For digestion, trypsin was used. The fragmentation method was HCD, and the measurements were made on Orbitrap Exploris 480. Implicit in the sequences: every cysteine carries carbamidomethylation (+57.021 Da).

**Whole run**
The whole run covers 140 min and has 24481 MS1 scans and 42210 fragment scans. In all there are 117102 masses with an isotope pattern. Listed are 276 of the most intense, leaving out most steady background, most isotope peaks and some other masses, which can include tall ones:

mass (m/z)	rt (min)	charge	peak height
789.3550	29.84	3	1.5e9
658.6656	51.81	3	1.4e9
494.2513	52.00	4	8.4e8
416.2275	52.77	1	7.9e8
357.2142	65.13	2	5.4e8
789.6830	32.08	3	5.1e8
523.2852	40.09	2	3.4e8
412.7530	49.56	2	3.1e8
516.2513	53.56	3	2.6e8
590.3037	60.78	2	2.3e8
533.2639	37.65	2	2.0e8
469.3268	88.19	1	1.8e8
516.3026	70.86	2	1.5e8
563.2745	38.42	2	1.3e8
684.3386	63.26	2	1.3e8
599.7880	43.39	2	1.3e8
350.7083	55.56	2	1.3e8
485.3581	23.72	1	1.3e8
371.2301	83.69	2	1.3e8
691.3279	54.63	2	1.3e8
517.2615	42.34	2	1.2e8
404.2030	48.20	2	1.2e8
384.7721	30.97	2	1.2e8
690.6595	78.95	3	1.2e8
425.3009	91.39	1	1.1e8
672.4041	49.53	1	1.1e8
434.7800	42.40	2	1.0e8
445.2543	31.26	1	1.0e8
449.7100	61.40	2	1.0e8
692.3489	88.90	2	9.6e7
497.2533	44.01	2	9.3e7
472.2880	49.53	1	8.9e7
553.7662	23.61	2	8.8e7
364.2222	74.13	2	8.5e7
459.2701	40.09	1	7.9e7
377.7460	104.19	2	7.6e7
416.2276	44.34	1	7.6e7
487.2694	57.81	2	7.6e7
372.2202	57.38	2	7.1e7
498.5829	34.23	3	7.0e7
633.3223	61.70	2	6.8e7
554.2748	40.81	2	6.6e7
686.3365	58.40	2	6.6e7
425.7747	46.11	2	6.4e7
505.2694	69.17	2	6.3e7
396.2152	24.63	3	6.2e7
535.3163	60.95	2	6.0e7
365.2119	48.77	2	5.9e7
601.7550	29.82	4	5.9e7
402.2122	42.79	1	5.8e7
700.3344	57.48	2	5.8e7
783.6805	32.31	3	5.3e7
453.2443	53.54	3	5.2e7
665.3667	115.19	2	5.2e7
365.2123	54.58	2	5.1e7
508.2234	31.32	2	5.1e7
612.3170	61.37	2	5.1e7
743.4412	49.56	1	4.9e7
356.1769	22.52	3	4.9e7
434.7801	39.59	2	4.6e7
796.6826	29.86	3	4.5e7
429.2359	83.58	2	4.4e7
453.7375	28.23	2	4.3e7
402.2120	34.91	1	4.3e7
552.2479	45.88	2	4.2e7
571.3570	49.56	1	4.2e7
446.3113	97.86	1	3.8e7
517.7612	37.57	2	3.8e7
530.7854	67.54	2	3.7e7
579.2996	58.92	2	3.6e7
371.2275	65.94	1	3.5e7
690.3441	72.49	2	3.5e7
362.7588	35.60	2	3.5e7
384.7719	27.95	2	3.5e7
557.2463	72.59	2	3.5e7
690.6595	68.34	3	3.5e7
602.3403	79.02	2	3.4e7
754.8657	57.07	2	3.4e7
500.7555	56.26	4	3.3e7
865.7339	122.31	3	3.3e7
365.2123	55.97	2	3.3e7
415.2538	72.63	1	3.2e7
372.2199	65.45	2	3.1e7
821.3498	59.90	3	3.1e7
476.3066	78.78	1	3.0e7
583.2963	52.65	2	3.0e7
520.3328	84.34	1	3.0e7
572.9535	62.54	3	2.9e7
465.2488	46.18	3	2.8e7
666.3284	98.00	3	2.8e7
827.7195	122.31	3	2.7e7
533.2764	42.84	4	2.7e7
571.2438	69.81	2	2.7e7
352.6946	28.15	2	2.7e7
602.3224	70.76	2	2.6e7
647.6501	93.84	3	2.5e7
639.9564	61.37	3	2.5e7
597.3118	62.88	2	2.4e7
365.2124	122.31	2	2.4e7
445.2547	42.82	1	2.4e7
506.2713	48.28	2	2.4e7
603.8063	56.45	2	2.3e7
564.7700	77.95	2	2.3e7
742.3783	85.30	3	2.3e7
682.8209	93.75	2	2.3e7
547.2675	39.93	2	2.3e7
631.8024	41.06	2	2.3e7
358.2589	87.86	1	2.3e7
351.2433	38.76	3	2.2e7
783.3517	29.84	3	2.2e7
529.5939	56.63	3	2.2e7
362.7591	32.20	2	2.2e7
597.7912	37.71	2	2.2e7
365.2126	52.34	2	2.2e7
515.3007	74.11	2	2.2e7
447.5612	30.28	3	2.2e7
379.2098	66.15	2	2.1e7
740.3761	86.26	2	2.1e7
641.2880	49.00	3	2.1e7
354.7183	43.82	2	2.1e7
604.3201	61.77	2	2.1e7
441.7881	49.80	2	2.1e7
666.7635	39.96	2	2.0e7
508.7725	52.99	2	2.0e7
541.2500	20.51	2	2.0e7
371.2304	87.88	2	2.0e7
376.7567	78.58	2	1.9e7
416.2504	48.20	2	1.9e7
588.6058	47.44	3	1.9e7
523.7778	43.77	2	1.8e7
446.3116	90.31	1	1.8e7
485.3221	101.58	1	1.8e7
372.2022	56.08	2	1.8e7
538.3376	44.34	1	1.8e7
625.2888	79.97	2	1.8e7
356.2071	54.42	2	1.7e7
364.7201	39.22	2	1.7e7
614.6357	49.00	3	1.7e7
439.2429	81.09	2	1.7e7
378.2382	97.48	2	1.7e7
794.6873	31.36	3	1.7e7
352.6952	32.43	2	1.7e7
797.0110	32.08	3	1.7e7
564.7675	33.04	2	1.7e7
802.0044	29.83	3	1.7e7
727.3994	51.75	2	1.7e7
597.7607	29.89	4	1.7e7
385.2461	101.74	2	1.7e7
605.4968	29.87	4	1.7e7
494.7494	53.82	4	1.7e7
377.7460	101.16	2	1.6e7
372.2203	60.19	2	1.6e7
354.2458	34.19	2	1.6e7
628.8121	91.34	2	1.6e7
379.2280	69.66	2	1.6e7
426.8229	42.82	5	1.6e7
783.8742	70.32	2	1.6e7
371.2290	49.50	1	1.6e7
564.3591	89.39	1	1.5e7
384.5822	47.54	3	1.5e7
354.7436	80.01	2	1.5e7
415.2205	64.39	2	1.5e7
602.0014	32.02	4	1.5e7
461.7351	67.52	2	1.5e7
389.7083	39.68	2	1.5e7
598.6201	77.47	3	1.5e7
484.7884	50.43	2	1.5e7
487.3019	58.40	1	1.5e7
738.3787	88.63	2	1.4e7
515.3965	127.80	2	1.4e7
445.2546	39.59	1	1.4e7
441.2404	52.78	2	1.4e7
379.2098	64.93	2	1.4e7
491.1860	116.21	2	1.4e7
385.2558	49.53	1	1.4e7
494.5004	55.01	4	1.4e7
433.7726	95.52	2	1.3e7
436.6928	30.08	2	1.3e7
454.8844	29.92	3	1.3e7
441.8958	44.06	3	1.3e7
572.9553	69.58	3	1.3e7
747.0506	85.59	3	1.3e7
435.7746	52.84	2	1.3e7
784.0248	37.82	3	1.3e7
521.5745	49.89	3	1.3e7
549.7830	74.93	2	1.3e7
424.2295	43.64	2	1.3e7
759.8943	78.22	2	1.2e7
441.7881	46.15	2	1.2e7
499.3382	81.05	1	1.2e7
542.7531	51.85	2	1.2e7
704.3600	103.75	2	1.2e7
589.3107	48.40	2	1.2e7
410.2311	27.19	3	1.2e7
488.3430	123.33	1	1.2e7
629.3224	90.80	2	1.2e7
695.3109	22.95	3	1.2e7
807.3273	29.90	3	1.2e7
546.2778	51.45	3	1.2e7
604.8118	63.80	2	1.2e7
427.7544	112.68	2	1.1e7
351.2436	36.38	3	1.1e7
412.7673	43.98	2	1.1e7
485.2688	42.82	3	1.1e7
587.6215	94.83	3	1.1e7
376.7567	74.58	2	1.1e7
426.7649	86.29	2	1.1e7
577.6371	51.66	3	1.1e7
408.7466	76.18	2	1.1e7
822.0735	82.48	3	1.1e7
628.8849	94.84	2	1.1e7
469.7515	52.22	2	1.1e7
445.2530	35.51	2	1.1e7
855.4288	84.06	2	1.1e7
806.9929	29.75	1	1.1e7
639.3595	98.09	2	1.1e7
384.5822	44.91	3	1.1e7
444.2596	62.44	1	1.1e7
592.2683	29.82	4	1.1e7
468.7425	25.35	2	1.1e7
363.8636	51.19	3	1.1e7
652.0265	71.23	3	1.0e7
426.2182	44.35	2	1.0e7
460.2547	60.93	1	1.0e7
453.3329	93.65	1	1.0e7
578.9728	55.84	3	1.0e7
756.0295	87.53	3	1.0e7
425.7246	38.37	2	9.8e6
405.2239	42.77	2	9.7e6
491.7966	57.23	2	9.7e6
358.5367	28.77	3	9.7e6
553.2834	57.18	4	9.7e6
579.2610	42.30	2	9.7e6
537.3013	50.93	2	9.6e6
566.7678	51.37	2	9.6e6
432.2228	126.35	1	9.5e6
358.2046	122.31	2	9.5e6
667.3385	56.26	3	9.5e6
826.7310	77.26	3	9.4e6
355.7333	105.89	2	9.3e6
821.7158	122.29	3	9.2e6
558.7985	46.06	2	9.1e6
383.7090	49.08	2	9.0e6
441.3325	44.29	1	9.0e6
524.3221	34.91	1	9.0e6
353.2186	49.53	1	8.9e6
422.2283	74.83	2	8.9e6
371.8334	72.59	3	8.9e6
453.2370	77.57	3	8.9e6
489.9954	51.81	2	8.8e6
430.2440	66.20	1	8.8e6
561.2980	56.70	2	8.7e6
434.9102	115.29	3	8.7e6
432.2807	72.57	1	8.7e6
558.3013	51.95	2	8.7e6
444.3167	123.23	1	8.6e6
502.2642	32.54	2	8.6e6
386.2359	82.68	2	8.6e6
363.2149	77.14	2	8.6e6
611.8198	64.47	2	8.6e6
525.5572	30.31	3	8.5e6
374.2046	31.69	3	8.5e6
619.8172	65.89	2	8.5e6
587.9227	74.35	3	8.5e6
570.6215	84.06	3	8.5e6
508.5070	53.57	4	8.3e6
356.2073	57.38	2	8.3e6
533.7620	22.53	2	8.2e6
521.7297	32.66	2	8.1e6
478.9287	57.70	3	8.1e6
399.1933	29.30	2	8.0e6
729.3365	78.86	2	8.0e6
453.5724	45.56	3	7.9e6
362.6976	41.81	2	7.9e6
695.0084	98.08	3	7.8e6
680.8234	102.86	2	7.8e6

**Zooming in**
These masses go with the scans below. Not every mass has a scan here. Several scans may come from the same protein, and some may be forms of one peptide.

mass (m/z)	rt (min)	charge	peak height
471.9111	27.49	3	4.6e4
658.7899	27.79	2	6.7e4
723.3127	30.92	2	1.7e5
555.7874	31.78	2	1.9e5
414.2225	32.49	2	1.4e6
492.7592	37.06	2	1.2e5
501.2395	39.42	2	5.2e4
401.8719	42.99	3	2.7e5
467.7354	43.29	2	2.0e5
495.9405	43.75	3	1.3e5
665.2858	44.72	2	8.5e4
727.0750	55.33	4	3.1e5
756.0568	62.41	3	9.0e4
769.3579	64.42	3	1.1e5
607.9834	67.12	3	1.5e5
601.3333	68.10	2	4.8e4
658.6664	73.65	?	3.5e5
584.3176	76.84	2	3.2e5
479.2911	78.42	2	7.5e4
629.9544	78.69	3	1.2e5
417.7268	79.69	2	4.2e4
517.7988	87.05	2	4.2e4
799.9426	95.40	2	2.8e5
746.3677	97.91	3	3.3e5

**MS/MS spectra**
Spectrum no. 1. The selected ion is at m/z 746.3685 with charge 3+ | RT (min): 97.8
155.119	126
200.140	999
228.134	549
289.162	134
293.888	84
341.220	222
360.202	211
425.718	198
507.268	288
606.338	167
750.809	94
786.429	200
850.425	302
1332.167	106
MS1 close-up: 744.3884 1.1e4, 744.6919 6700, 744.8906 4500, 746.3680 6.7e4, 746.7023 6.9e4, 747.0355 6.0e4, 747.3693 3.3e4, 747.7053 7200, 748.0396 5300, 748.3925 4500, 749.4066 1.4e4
Peptide call: NIITTELNSATDNPM(+15.99)VFANR - 90%
Ions assigned:
155.119	126	unknown
200.140	999	a2+
228.134	549	b2+
289.162	134	y2+
293.888	84	unknown
341.220	222	b3+
360.202	211	y3+
425.718	198	y7++
507.268	288	y4+
606.338	167	y5+
750.809	94	unknown
786.429	200	y7-CH4SO+
850.425	302	y7+
1332.167	106	unknown

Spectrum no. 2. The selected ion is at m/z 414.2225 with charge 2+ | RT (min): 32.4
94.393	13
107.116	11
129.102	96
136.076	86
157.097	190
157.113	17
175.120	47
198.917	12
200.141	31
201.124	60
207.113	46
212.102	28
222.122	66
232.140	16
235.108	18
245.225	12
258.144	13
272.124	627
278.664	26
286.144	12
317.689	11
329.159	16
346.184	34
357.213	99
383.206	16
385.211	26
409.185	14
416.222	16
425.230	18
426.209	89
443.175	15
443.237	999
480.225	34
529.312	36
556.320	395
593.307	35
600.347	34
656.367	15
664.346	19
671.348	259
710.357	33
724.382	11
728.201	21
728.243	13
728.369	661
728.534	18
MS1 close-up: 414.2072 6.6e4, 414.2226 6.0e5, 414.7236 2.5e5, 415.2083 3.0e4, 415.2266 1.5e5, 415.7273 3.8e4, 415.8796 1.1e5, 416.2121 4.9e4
Peptide call: VGDLPNGR - 99%
Ions assigned:
94.393	13	unknown
107.116	11	unknown
129.102	96	a2+
136.076	86	unknown
157.097	190	b2+
157.113	17	unknown
175.120	47	y1+
198.917	12	unknown
200.141	31	unknown
201.124	60	unknown
207.113	46	unknown
212.102	28	internal-PN
222.122	66	y4++
232.140	16	y2+
235.108	18	unknown
245.225	12	unknown
258.144	13	unknown
272.124	627	b3+
278.664	26	y5++
286.144	12	unknown
317.689	11	unknown
329.159	16	y3-NH3+
346.184	34	y3+
357.213	99	a4+
383.206	16	unknown
385.211	26	b4+
409.185	14	unknown
416.222	16	unknown
425.230	18	unknown
426.209	89	y4-NH3+
443.175	15	unknown
443.237	999	y4+
480.225	34	unknown
529.312	36	unknown
556.320	395	y5+
593.307	35	unknown
600.347	34	unknown
656.367	15	unknown
664.346	19	unknown
671.348	259	y6+
710.357	33	y7-H2O+
724.382	11	unknown
728.201	21	unknown
728.243	13	unknown
728.369	661	y7+
728.534	18	unknown

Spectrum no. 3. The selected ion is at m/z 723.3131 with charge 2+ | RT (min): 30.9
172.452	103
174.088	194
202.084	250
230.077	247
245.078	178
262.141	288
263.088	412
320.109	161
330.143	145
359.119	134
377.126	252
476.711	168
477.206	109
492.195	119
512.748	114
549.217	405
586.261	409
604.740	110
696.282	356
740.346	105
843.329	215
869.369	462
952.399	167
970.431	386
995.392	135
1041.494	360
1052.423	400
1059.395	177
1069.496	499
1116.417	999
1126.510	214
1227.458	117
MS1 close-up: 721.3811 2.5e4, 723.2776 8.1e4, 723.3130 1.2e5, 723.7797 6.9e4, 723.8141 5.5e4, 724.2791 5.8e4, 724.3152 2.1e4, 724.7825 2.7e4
Peptide call: GEQRDPGETVGGDE - 99%
Ions assigned:
172.452	103	unknown
174.088	194	unknown
202.084	250	unknown
230.077	247	internal-GGD
245.078	178	y2-H2O+
262.141	288	unknown
263.088	412	y2+
320.109	161	y3+
330.143	145	unknown
359.119	134	y4-H2O+
377.126	252	y4+
476.711	168	b9-H2O++
477.206	109	b9-NH3++
492.195	119	unknown
512.748	114	unknown
549.217	405	unknown
586.261	409	b5+
604.740	110	unknown
696.282	356	unknown
740.346	105	b7+
843.329	215	unknown
869.369	462	b8+
952.399	167	b9-H2O+
970.431	386	b9+
995.392	135	unknown
1041.494	360	a10+
1052.423	400	unknown
1059.395	177	unknown
1069.496	499	b10+
1116.417	999	unknown
1126.510	214	b11+
1227.458	117	unknown

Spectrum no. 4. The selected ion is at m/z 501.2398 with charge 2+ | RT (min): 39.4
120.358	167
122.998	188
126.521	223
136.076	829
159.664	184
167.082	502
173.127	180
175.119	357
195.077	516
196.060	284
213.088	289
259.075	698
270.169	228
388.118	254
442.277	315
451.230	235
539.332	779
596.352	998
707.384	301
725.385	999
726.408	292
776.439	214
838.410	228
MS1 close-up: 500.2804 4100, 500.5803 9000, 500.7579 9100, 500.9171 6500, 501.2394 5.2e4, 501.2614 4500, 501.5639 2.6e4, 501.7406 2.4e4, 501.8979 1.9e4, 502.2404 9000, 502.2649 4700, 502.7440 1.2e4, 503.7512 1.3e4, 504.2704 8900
Peptide call: EM(+15.99)EGPPGLR - 99%
Ions assigned:
120.358	167	unknown
122.998	188	unknown
126.521	223	unknown
136.076	829	unknown
159.664	184	unknown
167.082	502	unknown
173.127	180	unknown
175.119	357	y1+
195.077	516	unknown
196.060	284	unknown
213.088	289	b2-CH4SO+
259.075	698	b2-H2O+
270.169	228	y5++
388.118	254	b3-H2O+
442.277	315	y4+
451.230	235	unknown
539.332	779	y5+
596.352	998	y6+
707.384	301	y7-H2O+
725.385	999	unknown
726.408	292	unknown
776.439	214	unknown
838.410	228	unknown

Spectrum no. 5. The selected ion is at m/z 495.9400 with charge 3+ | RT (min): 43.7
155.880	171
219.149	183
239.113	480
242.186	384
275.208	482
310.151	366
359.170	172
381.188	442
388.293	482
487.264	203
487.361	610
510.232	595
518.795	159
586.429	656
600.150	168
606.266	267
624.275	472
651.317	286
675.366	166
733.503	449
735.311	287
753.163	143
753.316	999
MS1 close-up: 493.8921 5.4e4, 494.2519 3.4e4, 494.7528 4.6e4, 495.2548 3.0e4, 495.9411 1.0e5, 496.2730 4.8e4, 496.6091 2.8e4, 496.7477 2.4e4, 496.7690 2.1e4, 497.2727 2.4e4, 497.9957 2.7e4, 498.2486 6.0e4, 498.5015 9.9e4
Peptide call: HTAAENEFVVLKK - 99%
Ions assigned:
155.880	171	unknown
219.149	183	unknown
239.113	480	b2+
242.186	384	internal-LK
275.208	482	y2+
310.151	366	b3+
359.170	172	unknown
381.188	442	b4+
388.293	482	y3+
487.264	203	unknown
487.361	610	y4+
510.232	595	b5+
518.795	159	unknown
586.429	656	y5+
600.150	168	unknown
606.266	267	b6-H2O+
624.275	472	b6+
651.317	286	unknown
675.366	166	unknown
733.503	449	y6+
735.311	287	b7-H2O+
753.163	143	unknown
753.316	999	b7+

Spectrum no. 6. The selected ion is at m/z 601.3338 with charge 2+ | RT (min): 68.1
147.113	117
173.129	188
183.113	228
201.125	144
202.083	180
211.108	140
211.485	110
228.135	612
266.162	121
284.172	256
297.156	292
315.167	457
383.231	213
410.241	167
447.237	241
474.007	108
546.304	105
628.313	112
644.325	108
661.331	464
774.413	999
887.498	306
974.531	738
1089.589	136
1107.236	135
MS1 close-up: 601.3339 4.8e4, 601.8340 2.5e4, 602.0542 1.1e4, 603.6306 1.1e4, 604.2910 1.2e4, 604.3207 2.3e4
Peptide call: LNSIIDVYHK - 99%
Ions assigned:
147.113	117	y1+
173.129	188	internal-SI-CO
183.113	228	internal-SI-H2O
201.125	144	internal-SI
202.083	180	internal-NS
211.108	140	b2-NH3+
211.485	110	unknown
228.135	612	b2+
266.162	121	y2-H2O+
284.172	256	y2+
297.156	292	b3-H2O+
315.167	457	b3+
383.231	213	unknown
410.241	167	b4-H2O+
447.237	241	y3+
474.007	108	unknown
546.304	105	y4+
628.313	112	unknown
644.325	108	unknown
661.331	464	y5+
774.413	999	y6+
887.498	306	y7+
974.531	738	y8+
1089.589	136	unknown
1107.236	135	unknown

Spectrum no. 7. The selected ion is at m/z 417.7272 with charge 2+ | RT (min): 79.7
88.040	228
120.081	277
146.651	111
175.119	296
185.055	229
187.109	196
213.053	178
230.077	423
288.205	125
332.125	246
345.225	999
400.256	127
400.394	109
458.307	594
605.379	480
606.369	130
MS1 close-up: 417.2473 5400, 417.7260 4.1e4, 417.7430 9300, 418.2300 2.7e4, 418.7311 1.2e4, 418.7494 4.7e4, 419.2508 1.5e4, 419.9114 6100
Peptide call: DNFLGLR - 99%
Ions assigned:
88.040	228	a1+
120.081	277	Imm-F
146.651	111	unknown
175.119	296	y1+
185.055	229	unknown
187.109	196	unknown
213.053	178	b2-NH3+
230.077	423	b2+
288.205	125	y2+
332.125	246	unknown
345.225	999	y3+
400.256	127	unknown
400.394	109	unknown
458.307	594	y4+
605.379	480	y5+
606.369	130	unknown

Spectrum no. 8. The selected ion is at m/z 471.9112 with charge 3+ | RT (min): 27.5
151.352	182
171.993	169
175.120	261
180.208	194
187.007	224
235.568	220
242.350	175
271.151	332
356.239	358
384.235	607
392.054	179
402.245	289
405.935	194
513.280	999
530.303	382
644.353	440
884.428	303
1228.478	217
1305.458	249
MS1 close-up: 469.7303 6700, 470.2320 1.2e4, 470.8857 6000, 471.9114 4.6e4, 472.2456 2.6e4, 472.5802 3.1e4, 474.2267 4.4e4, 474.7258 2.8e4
Peptide call: RNLEQENQNLR - 99%
Ions assigned:
151.352	182	unknown
171.993	169	unknown
175.120	261	y1+
180.208	194	unknown
187.007	224	unknown
235.568	220	unknown
242.350	175	unknown
271.151	332	b2+
356.239	358	a3+
384.235	607	b3+
392.054	179	unknown
402.245	289	y3+
405.935	194	unknown
513.280	999	b4+
530.303	382	y4+
644.353	440	y5+
884.428	303	b7+
1228.478	217	unknown
1305.458	249	unknown

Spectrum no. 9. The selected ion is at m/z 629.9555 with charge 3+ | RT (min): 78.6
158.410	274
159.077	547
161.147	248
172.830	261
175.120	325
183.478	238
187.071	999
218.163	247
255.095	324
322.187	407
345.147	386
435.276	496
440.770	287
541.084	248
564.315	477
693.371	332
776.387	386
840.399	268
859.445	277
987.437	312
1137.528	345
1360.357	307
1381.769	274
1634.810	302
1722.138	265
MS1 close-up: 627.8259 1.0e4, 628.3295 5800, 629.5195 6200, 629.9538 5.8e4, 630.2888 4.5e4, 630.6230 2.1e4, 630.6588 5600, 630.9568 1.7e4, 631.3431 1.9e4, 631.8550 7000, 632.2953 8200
Peptide call: GEISATQDVM(+15.99)M(+15.99)EEIFR - 90%
Ions assigned:
158.410	274	unknown
159.077	547	a2+
161.147	248	unknown
172.830	261	unknown
175.120	325	y1+
183.478	238	unknown
187.071	999	b2+
218.163	247	unknown
255.095	324	unknown
322.187	407	y2+
345.147	386	unknown
435.276	496	y3+
440.770	287	unknown
541.084	248	unknown
564.315	477	y4+
693.371	332	unknown
776.387	386	unknown
840.399	268	y6+
859.445	277	unknown
987.437	312	y7+
1137.528	345	y9-CH4SO+
1360.357	307	unknown
1381.769	274	unknown
1634.810	302	unknown
1722.138	265	unknown

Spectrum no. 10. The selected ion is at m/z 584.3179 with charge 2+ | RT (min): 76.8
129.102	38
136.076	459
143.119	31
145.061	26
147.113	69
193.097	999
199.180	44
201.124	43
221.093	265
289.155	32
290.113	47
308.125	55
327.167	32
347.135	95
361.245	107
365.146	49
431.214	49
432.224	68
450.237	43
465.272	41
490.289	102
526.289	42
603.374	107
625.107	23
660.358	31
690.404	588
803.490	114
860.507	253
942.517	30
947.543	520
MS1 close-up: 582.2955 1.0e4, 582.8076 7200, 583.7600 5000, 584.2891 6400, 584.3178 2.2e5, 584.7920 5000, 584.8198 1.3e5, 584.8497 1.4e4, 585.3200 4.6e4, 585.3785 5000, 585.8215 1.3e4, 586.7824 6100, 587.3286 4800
Peptide call: GYSGISLETLK - 99%
Ions assigned:
129.102	38	y1-H2O+
136.076	459	Imm-Y
143.119	31	unknown
145.061	26	internal-SG
147.113	69	y1+
193.097	999	a2+
199.180	44	unknown
201.124	43	internal-IS
221.093	265	b2+
289.155	32	unknown
290.113	47	b3-H2O+
308.125	55	b3+
327.167	32	unknown
347.135	95	b4-H2O+
361.245	107	y3+
365.146	49	b4+
431.214	49	internal-SLET
432.224	68	unknown
450.237	43	unknown
465.272	41	y9-H2O++
490.289	102	y4+
526.289	42	unknown
603.374	107	y5+
625.107	23	unknown
660.358	31	unknown
690.404	588	y6+
803.490	114	y7+
860.507	253	y8+
942.517	30	unknown
947.543	520	y9+

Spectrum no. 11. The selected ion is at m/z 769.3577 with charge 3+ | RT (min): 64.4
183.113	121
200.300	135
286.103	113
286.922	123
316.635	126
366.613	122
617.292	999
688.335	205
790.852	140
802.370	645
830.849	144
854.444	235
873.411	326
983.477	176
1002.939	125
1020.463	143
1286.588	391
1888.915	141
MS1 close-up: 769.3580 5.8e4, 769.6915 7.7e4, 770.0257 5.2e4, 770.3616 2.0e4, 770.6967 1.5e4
Peptide call: KFYQTSVESTDFANAPEESR - 90%
Ions assigned:
183.113	121	unknown
200.300	135	unknown
286.103	113	unknown
286.922	123	unknown
316.635	126	unknown
366.613	122	unknown
617.292	999	y5+
688.335	205	y6+
790.852	140	unknown
802.370	645	y7+
830.849	144	unknown
854.444	235	b7+
873.411	326	y8+
983.477	176	b8+
1002.939	125	unknown
1020.463	143	y9+
1286.588	391	b11+
1888.915	141	unknown

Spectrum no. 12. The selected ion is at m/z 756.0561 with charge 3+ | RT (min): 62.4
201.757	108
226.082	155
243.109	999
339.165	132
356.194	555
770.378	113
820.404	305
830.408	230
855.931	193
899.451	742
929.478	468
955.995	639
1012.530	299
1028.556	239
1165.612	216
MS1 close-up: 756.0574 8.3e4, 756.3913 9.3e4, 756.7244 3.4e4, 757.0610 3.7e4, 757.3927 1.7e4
Peptide call: NQIISATTSNAHVVLQNDNAR - 90%
Ions assigned:
201.757	108	unknown
226.082	155	b2-NH3+
243.109	999	b2+
339.165	132	b3-NH3+
356.194	555	b3+
770.378	113	unknown
820.404	305	y15++
830.408	230	y7+
855.931	193	y16++
899.451	742	y17++
929.478	468	y8+
955.995	639	y18++
1012.530	299	y19++
1028.556	239	y9+
1165.612	216	y10+

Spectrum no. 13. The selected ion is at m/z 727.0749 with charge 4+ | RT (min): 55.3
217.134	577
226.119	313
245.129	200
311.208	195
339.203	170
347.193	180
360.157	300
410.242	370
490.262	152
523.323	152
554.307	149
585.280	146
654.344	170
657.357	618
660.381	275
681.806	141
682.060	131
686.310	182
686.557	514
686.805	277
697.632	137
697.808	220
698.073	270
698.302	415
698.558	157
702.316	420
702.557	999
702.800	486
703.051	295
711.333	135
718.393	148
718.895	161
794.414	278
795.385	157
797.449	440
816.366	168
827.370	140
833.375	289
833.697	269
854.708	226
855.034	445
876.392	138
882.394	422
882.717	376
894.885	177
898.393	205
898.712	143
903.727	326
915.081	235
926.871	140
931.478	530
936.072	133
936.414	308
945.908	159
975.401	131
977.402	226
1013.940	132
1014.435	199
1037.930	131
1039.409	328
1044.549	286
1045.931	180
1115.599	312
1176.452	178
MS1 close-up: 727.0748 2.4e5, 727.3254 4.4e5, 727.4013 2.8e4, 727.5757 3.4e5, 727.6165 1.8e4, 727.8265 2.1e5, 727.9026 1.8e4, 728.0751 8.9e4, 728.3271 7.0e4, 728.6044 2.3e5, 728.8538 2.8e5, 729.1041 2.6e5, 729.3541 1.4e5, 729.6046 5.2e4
Peptide call: VPFDAATLHTSTAM(+15.99)AAQHGM(+15.99)DDDGTGQK - 40%; other - 60%
Ions assigned:
217.134	577	unknown
226.119	313	unknown
245.129	200	unknown
311.208	195	unknown
339.203	170	unknown
347.193	180	unknown
360.157	300	unknown
410.242	370	unknown
490.262	152	y5+
523.323	152	unknown
554.307	149	unknown
585.280	146	unknown
654.344	170	unknown
657.357	618	unknown
660.381	275	unknown
681.806	141	unknown
682.060	131	unknown
686.310	182	unknown
686.557	514	unknown
686.805	277	unknown
697.632	137	y20+++
697.808	220	unknown
698.073	270	unknown
698.302	415	unknown
698.558	157	unknown
702.316	420	y7-H2O+
702.557	999	unknown
702.800	486	unknown
703.051	295	unknown
711.333	135	unknown
718.393	148	unknown
718.895	161	unknown
794.414	278	unknown
795.385	157	unknown
797.449	440	unknown
816.366	168	y24+++
827.370	140	unknown
833.375	289	unknown
833.697	269	unknown
854.708	226	y25+++
855.034	445	unknown
876.392	138	unknown
882.394	422	unknown
882.717	376	unknown
894.885	177	y18-CH4SO++
898.393	205	unknown
898.712	143	unknown
903.727	326	y26+++
915.081	235	unknown
926.871	140	y18++
931.478	530	unknown
936.072	133	y27+++
936.414	308	y27+++ isotope
945.908	159	unknown
975.401	131	y10-CH4SO+
977.402	226	y19++
1013.940	132	unknown
1014.435	199	unknown
1037.930	131	unknown
1039.409	328	y10+
1044.549	286	unknown
1045.931	180	y20++
1115.599	312	unknown
1176.452	178	y11+

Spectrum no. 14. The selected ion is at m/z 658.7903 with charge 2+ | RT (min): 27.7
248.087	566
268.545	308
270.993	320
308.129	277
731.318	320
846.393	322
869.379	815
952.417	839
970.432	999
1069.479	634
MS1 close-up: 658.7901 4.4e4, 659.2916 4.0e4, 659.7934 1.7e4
Relative to scan 3, this peptide measures about 129.05 Da lighter. The peaks in common include scan 3's b8+, b9+ and b10+. Moved by the same mass: scan 3's y4+ to 248.09 (y3+ here).
Peptide call: GEQRDPGETVGGD - 90%
Ions assigned:
248.087	566	y3+
268.545	308	unknown
270.993	320	unknown
308.129	277	unknown
731.318	320	y8+
846.393	322	unknown
869.379	815	b8+
952.417	839	b9-H2O+
970.432	999	b9+
1069.479	634	b10+

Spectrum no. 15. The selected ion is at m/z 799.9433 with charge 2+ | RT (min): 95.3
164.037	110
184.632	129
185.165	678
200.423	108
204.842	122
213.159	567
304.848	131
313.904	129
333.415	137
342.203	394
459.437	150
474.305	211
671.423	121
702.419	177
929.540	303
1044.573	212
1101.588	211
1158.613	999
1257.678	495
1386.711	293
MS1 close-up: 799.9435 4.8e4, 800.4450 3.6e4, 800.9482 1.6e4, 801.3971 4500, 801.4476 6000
Peptide call: LVEVGGDVQLDSVRI - 99%
Ions assigned:
164.037	110	unknown
184.632	129	unknown
185.165	678	a2+
200.423	108	unknown
204.842	122	unknown
213.159	567	b2+
304.848	131	unknown
313.904	129	unknown
333.415	137	unknown
342.203	394	b3+
459.437	150	unknown
474.305	211	y4+
671.423	121	unknown
702.419	177	y6+
929.540	303	y8+
1044.573	212	y9+
1101.588	211	y10+
1158.613	999	y11+
1257.678	495	y12+
1386.711	293	y13+

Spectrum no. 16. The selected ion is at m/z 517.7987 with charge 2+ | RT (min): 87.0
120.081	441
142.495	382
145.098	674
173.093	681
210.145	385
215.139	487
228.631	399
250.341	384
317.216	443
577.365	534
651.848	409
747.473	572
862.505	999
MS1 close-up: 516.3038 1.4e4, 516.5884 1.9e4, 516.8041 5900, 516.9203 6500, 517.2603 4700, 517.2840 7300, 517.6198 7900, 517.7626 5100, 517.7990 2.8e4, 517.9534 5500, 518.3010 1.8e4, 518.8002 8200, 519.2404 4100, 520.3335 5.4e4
Peptide call: ATDGILFLGK - 90%
Ions assigned:
120.081	441	Imm-F
142.495	382	unknown
145.098	674	a2+
173.093	681	b2+
210.145	385	unknown
215.139	487	unknown
228.631	399	unknown
250.341	384	unknown
317.216	443	y3+
577.365	534	y5+
651.848	409	unknown
747.473	572	y7+
862.505	999	y8+

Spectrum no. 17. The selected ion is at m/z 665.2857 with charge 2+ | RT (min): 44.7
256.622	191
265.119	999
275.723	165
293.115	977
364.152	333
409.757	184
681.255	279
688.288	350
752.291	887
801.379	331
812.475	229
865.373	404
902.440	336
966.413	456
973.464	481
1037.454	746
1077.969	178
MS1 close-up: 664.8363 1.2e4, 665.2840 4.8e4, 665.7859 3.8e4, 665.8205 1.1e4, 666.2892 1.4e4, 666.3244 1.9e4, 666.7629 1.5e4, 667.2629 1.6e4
Peptide call: YEATIADM(+15.99)EDR - 99%
Ions assigned:
256.622	191	unknown
265.119	999	a2+
275.723	165	unknown
293.115	977	b2+
364.152	333	b3+
409.757	184	unknown
681.255	279	y5+
688.288	350	y6-CH4SO+
752.291	887	y6+
801.379	331	y7-CH4SO+
812.475	229	unknown
865.373	404	y7+
902.440	336	unknown
966.413	456	y8+
973.464	481	y9-CH4SO+
1037.454	746	y9+
1077.969	178	unknown

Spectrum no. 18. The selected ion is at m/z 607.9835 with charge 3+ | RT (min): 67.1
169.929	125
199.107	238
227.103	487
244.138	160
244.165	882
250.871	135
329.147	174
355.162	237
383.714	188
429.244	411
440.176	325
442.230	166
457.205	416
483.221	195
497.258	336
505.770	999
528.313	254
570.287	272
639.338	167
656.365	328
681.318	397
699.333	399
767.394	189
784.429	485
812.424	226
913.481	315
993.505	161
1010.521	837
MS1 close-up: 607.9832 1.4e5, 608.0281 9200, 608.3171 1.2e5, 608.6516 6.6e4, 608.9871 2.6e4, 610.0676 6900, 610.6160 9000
Peptide call: QEAQLELPEQQVGQPK - 99%
Ions assigned:
169.929	125	unknown
199.107	238	internal-PE-CO
227.103	487	internal-PE
244.138	160	unknown
244.165	882	y2+
250.871	135	unknown
329.147	174	b3+
355.162	237	internal-PEQ
383.714	188	unknown
429.244	411	y4+
440.176	325	b4-NH3+
442.230	166	internal-EAQL
457.205	416	b4+
483.221	195	internal-PEQQ
497.258	336	y9-NH3++
505.770	999	y9++
528.313	254	y5+
570.287	272	b5+
639.338	167	y6-NH3+
656.365	328	y6+
681.318	397	b6-H2O+
699.333	399	b6+
767.394	189	y7-NH3+
784.429	485	y7+
812.424	226	b7+
913.481	315	y8+
993.505	161	y9-NH3+
1010.521	837	y9+

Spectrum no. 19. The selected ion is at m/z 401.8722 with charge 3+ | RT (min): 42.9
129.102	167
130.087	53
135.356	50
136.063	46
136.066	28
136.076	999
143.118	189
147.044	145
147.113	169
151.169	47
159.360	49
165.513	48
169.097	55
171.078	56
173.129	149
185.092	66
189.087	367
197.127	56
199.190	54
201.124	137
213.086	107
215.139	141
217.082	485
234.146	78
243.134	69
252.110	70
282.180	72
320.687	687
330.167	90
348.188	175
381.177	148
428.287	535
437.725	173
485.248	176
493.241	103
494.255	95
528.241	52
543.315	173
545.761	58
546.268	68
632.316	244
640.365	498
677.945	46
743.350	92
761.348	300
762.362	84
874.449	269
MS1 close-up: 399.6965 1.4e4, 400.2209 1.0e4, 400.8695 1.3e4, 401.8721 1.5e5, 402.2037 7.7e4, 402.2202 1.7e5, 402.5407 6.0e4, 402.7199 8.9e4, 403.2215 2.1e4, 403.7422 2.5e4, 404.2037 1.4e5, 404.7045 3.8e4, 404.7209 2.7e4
Peptide call: LSELEFHNSK - 99%
Ions assigned:
129.102	167	y1-H2O+
130.087	53	y1-NH3+
135.356	50	unknown
136.063	46	unknown
136.066	28	unknown
136.076	999	unknown
143.118	189	unknown
147.044	145	unknown
147.113	169	y1+
151.169	47	unknown
159.360	49	unknown
165.513	48	unknown
169.097	55	unknown
171.078	56	unknown
173.129	149	a2+
185.092	66	unknown
189.087	367	unknown
197.127	56	unknown
199.190	54	unknown
201.124	137	b2+
213.086	107	unknown
215.139	141	unknown
217.082	485	unknown
234.146	78	y2+
243.134	69	unknown
252.110	70	unknown
282.180	72	unknown
320.687	687	unknown
330.167	90	b3+
348.188	175	y3+
381.177	148	y6++
428.287	535	unknown
437.725	173	y7++
485.248	176	y4+
493.241	103	y8-H2O++
494.255	95	unknown
528.241	52	unknown
543.315	173	unknown
545.761	58	y9++
546.268	68	unknown
632.316	244	y5+
640.365	498	unknown
677.945	46	unknown
743.350	92	y6-H2O+
761.348	300	y6+
762.362	84	unknown
874.449	269	y7+

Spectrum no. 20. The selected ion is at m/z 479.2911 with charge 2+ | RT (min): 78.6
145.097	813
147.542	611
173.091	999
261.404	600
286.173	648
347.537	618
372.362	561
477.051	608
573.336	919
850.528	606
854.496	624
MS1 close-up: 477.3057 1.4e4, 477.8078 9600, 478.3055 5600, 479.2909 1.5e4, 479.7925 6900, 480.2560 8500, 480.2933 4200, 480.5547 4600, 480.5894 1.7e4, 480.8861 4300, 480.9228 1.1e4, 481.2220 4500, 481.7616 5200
Peptide call: ATLVADLVR - 50%; other - 50%
Ions assigned:
145.097	813	a2+
147.542	611	unknown
173.091	999	b2+
261.404	600	unknown
286.173	648	b3+
347.537	618	unknown
372.362	561	unknown
477.051	608	unknown
573.336	919	y5+
850.528	606	unknown
854.496	624	unknown

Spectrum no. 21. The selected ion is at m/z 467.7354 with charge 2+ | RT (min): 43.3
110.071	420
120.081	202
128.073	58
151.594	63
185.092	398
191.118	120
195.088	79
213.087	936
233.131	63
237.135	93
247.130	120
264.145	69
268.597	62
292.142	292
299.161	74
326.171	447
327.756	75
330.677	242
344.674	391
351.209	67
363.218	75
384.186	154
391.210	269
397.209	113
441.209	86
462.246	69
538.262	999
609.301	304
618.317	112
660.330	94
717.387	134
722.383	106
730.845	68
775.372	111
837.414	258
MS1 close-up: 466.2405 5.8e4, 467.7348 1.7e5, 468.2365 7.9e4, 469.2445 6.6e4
Peptide call: PDIAAEYR - 95%
Ions assigned:
110.071	420	unknown
120.081	202	unknown
128.073	58	unknown
151.594	63	unknown
185.092	398	a2+
191.118	120	unknown
195.088	79	unknown
213.087	936	b2+
233.131	63	unknown
237.135	93	unknown
247.130	120	unknown
264.145	69	unknown
268.597	62	unknown
292.142	292	unknown
299.161	74	unknown
326.171	447	b3+
327.756	75	unknown
330.677	242	unknown
344.674	391	unknown
351.209	67	unknown
363.218	75	unknown
384.186	154	unknown
391.210	269	unknown
397.209	113	b4+
441.209	86	unknown
462.246	69	unknown
538.262	999	y4+
609.301	304	y5+
618.317	112	unknown
660.330	94	unknown
717.387	134	unknown
722.383	106	y6+
730.845	68	unknown
775.372	111	unknown
837.414	258	y7+

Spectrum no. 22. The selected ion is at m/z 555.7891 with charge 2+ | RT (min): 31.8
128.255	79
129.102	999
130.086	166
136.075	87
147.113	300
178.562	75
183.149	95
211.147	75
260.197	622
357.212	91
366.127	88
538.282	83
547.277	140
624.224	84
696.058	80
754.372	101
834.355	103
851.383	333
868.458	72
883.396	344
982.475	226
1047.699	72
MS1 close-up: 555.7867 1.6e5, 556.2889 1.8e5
Peptide call: KVEESYDLK - 99%
Ions assigned:
128.255	79	unknown
129.102	999	y1-H2O+
130.086	166	y1-NH3+
136.075	87	Imm-Y
147.113	300	y1+
178.562	75	unknown
183.149	95	unknown
211.147	75	b2-NH3+
260.197	622	y2+
357.212	91	b3+
366.127	88	internal-SYD
538.282	83	y4+
547.277	140	precursor-NH3++
624.224	84	unknown
696.058	80	unknown
754.372	101	y6+
834.355	103	b7-NH3+
851.383	333	b7+
868.458	72	unknown
883.396	344	y7+
982.475	226	y8+
1047.699	72	unknown

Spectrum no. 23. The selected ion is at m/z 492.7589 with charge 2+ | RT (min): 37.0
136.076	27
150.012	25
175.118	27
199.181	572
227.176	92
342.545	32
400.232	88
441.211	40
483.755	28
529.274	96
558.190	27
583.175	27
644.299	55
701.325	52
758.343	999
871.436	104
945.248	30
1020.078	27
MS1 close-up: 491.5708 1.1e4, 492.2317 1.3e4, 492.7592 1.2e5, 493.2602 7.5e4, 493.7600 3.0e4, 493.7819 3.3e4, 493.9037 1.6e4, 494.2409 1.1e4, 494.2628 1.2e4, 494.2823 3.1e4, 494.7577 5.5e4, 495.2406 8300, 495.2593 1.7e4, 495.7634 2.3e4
Peptide call: IIGGDPKGNN - 99%
Ions assigned:
136.076	27	unknown
150.012	25	unknown
175.118	27	unknown
199.181	572	a2+
227.176	92	b2+
342.545	32	unknown
400.232	88	unknown
441.211	40	unknown
483.755	28	precursor-H2O++
529.274	96	y5+
558.190	27	unknown
583.175	27	unknown
644.299	55	y6+
701.325	52	y7+
758.343	999	y8+
871.436	104	y9+
945.248	30	unknown
1020.078	27	unknown

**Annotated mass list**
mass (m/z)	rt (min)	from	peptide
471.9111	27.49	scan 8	RNLEQENQNLR
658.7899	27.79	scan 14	GEQRDPGETVGGD
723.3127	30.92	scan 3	GEQRDPGETVGGDE
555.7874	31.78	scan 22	KVEESYDLK
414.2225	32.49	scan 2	VGDLPNGR
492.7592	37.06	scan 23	IIGGDPKGNN
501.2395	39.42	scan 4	EM(+15.99)EGPPGLR
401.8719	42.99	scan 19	LSELEFHNSK
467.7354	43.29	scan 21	PDIAAEYR
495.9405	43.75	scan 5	HTAAENEFVVLKK
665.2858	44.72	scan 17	YEATIADM(+15.99)EDR
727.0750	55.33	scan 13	VPFDAATLHTSTAM(+15.99)AAQHGM(+15.99)DDDGTGQK (only a guess)
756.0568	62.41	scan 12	NQIISATTSNAHVVLQNDNAR
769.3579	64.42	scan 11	KFYQTSVESTDFANAPEESR
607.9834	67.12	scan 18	QEAQLELPEQQVGQPK
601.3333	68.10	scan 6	LNSIIDVYHK
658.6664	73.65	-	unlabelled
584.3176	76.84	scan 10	GYSGISLETLK
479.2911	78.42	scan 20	ATLVADLVR (only a guess)
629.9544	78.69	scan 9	GEISATQDVM(+15.99)M(+15.99)EEIFR
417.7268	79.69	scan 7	DNFLGLR
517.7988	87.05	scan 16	ATDGILFLGK
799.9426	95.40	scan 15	LVEVGGDVQLDSVRI
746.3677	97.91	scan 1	NIITTELNSATDNPM(+15.99)VFANR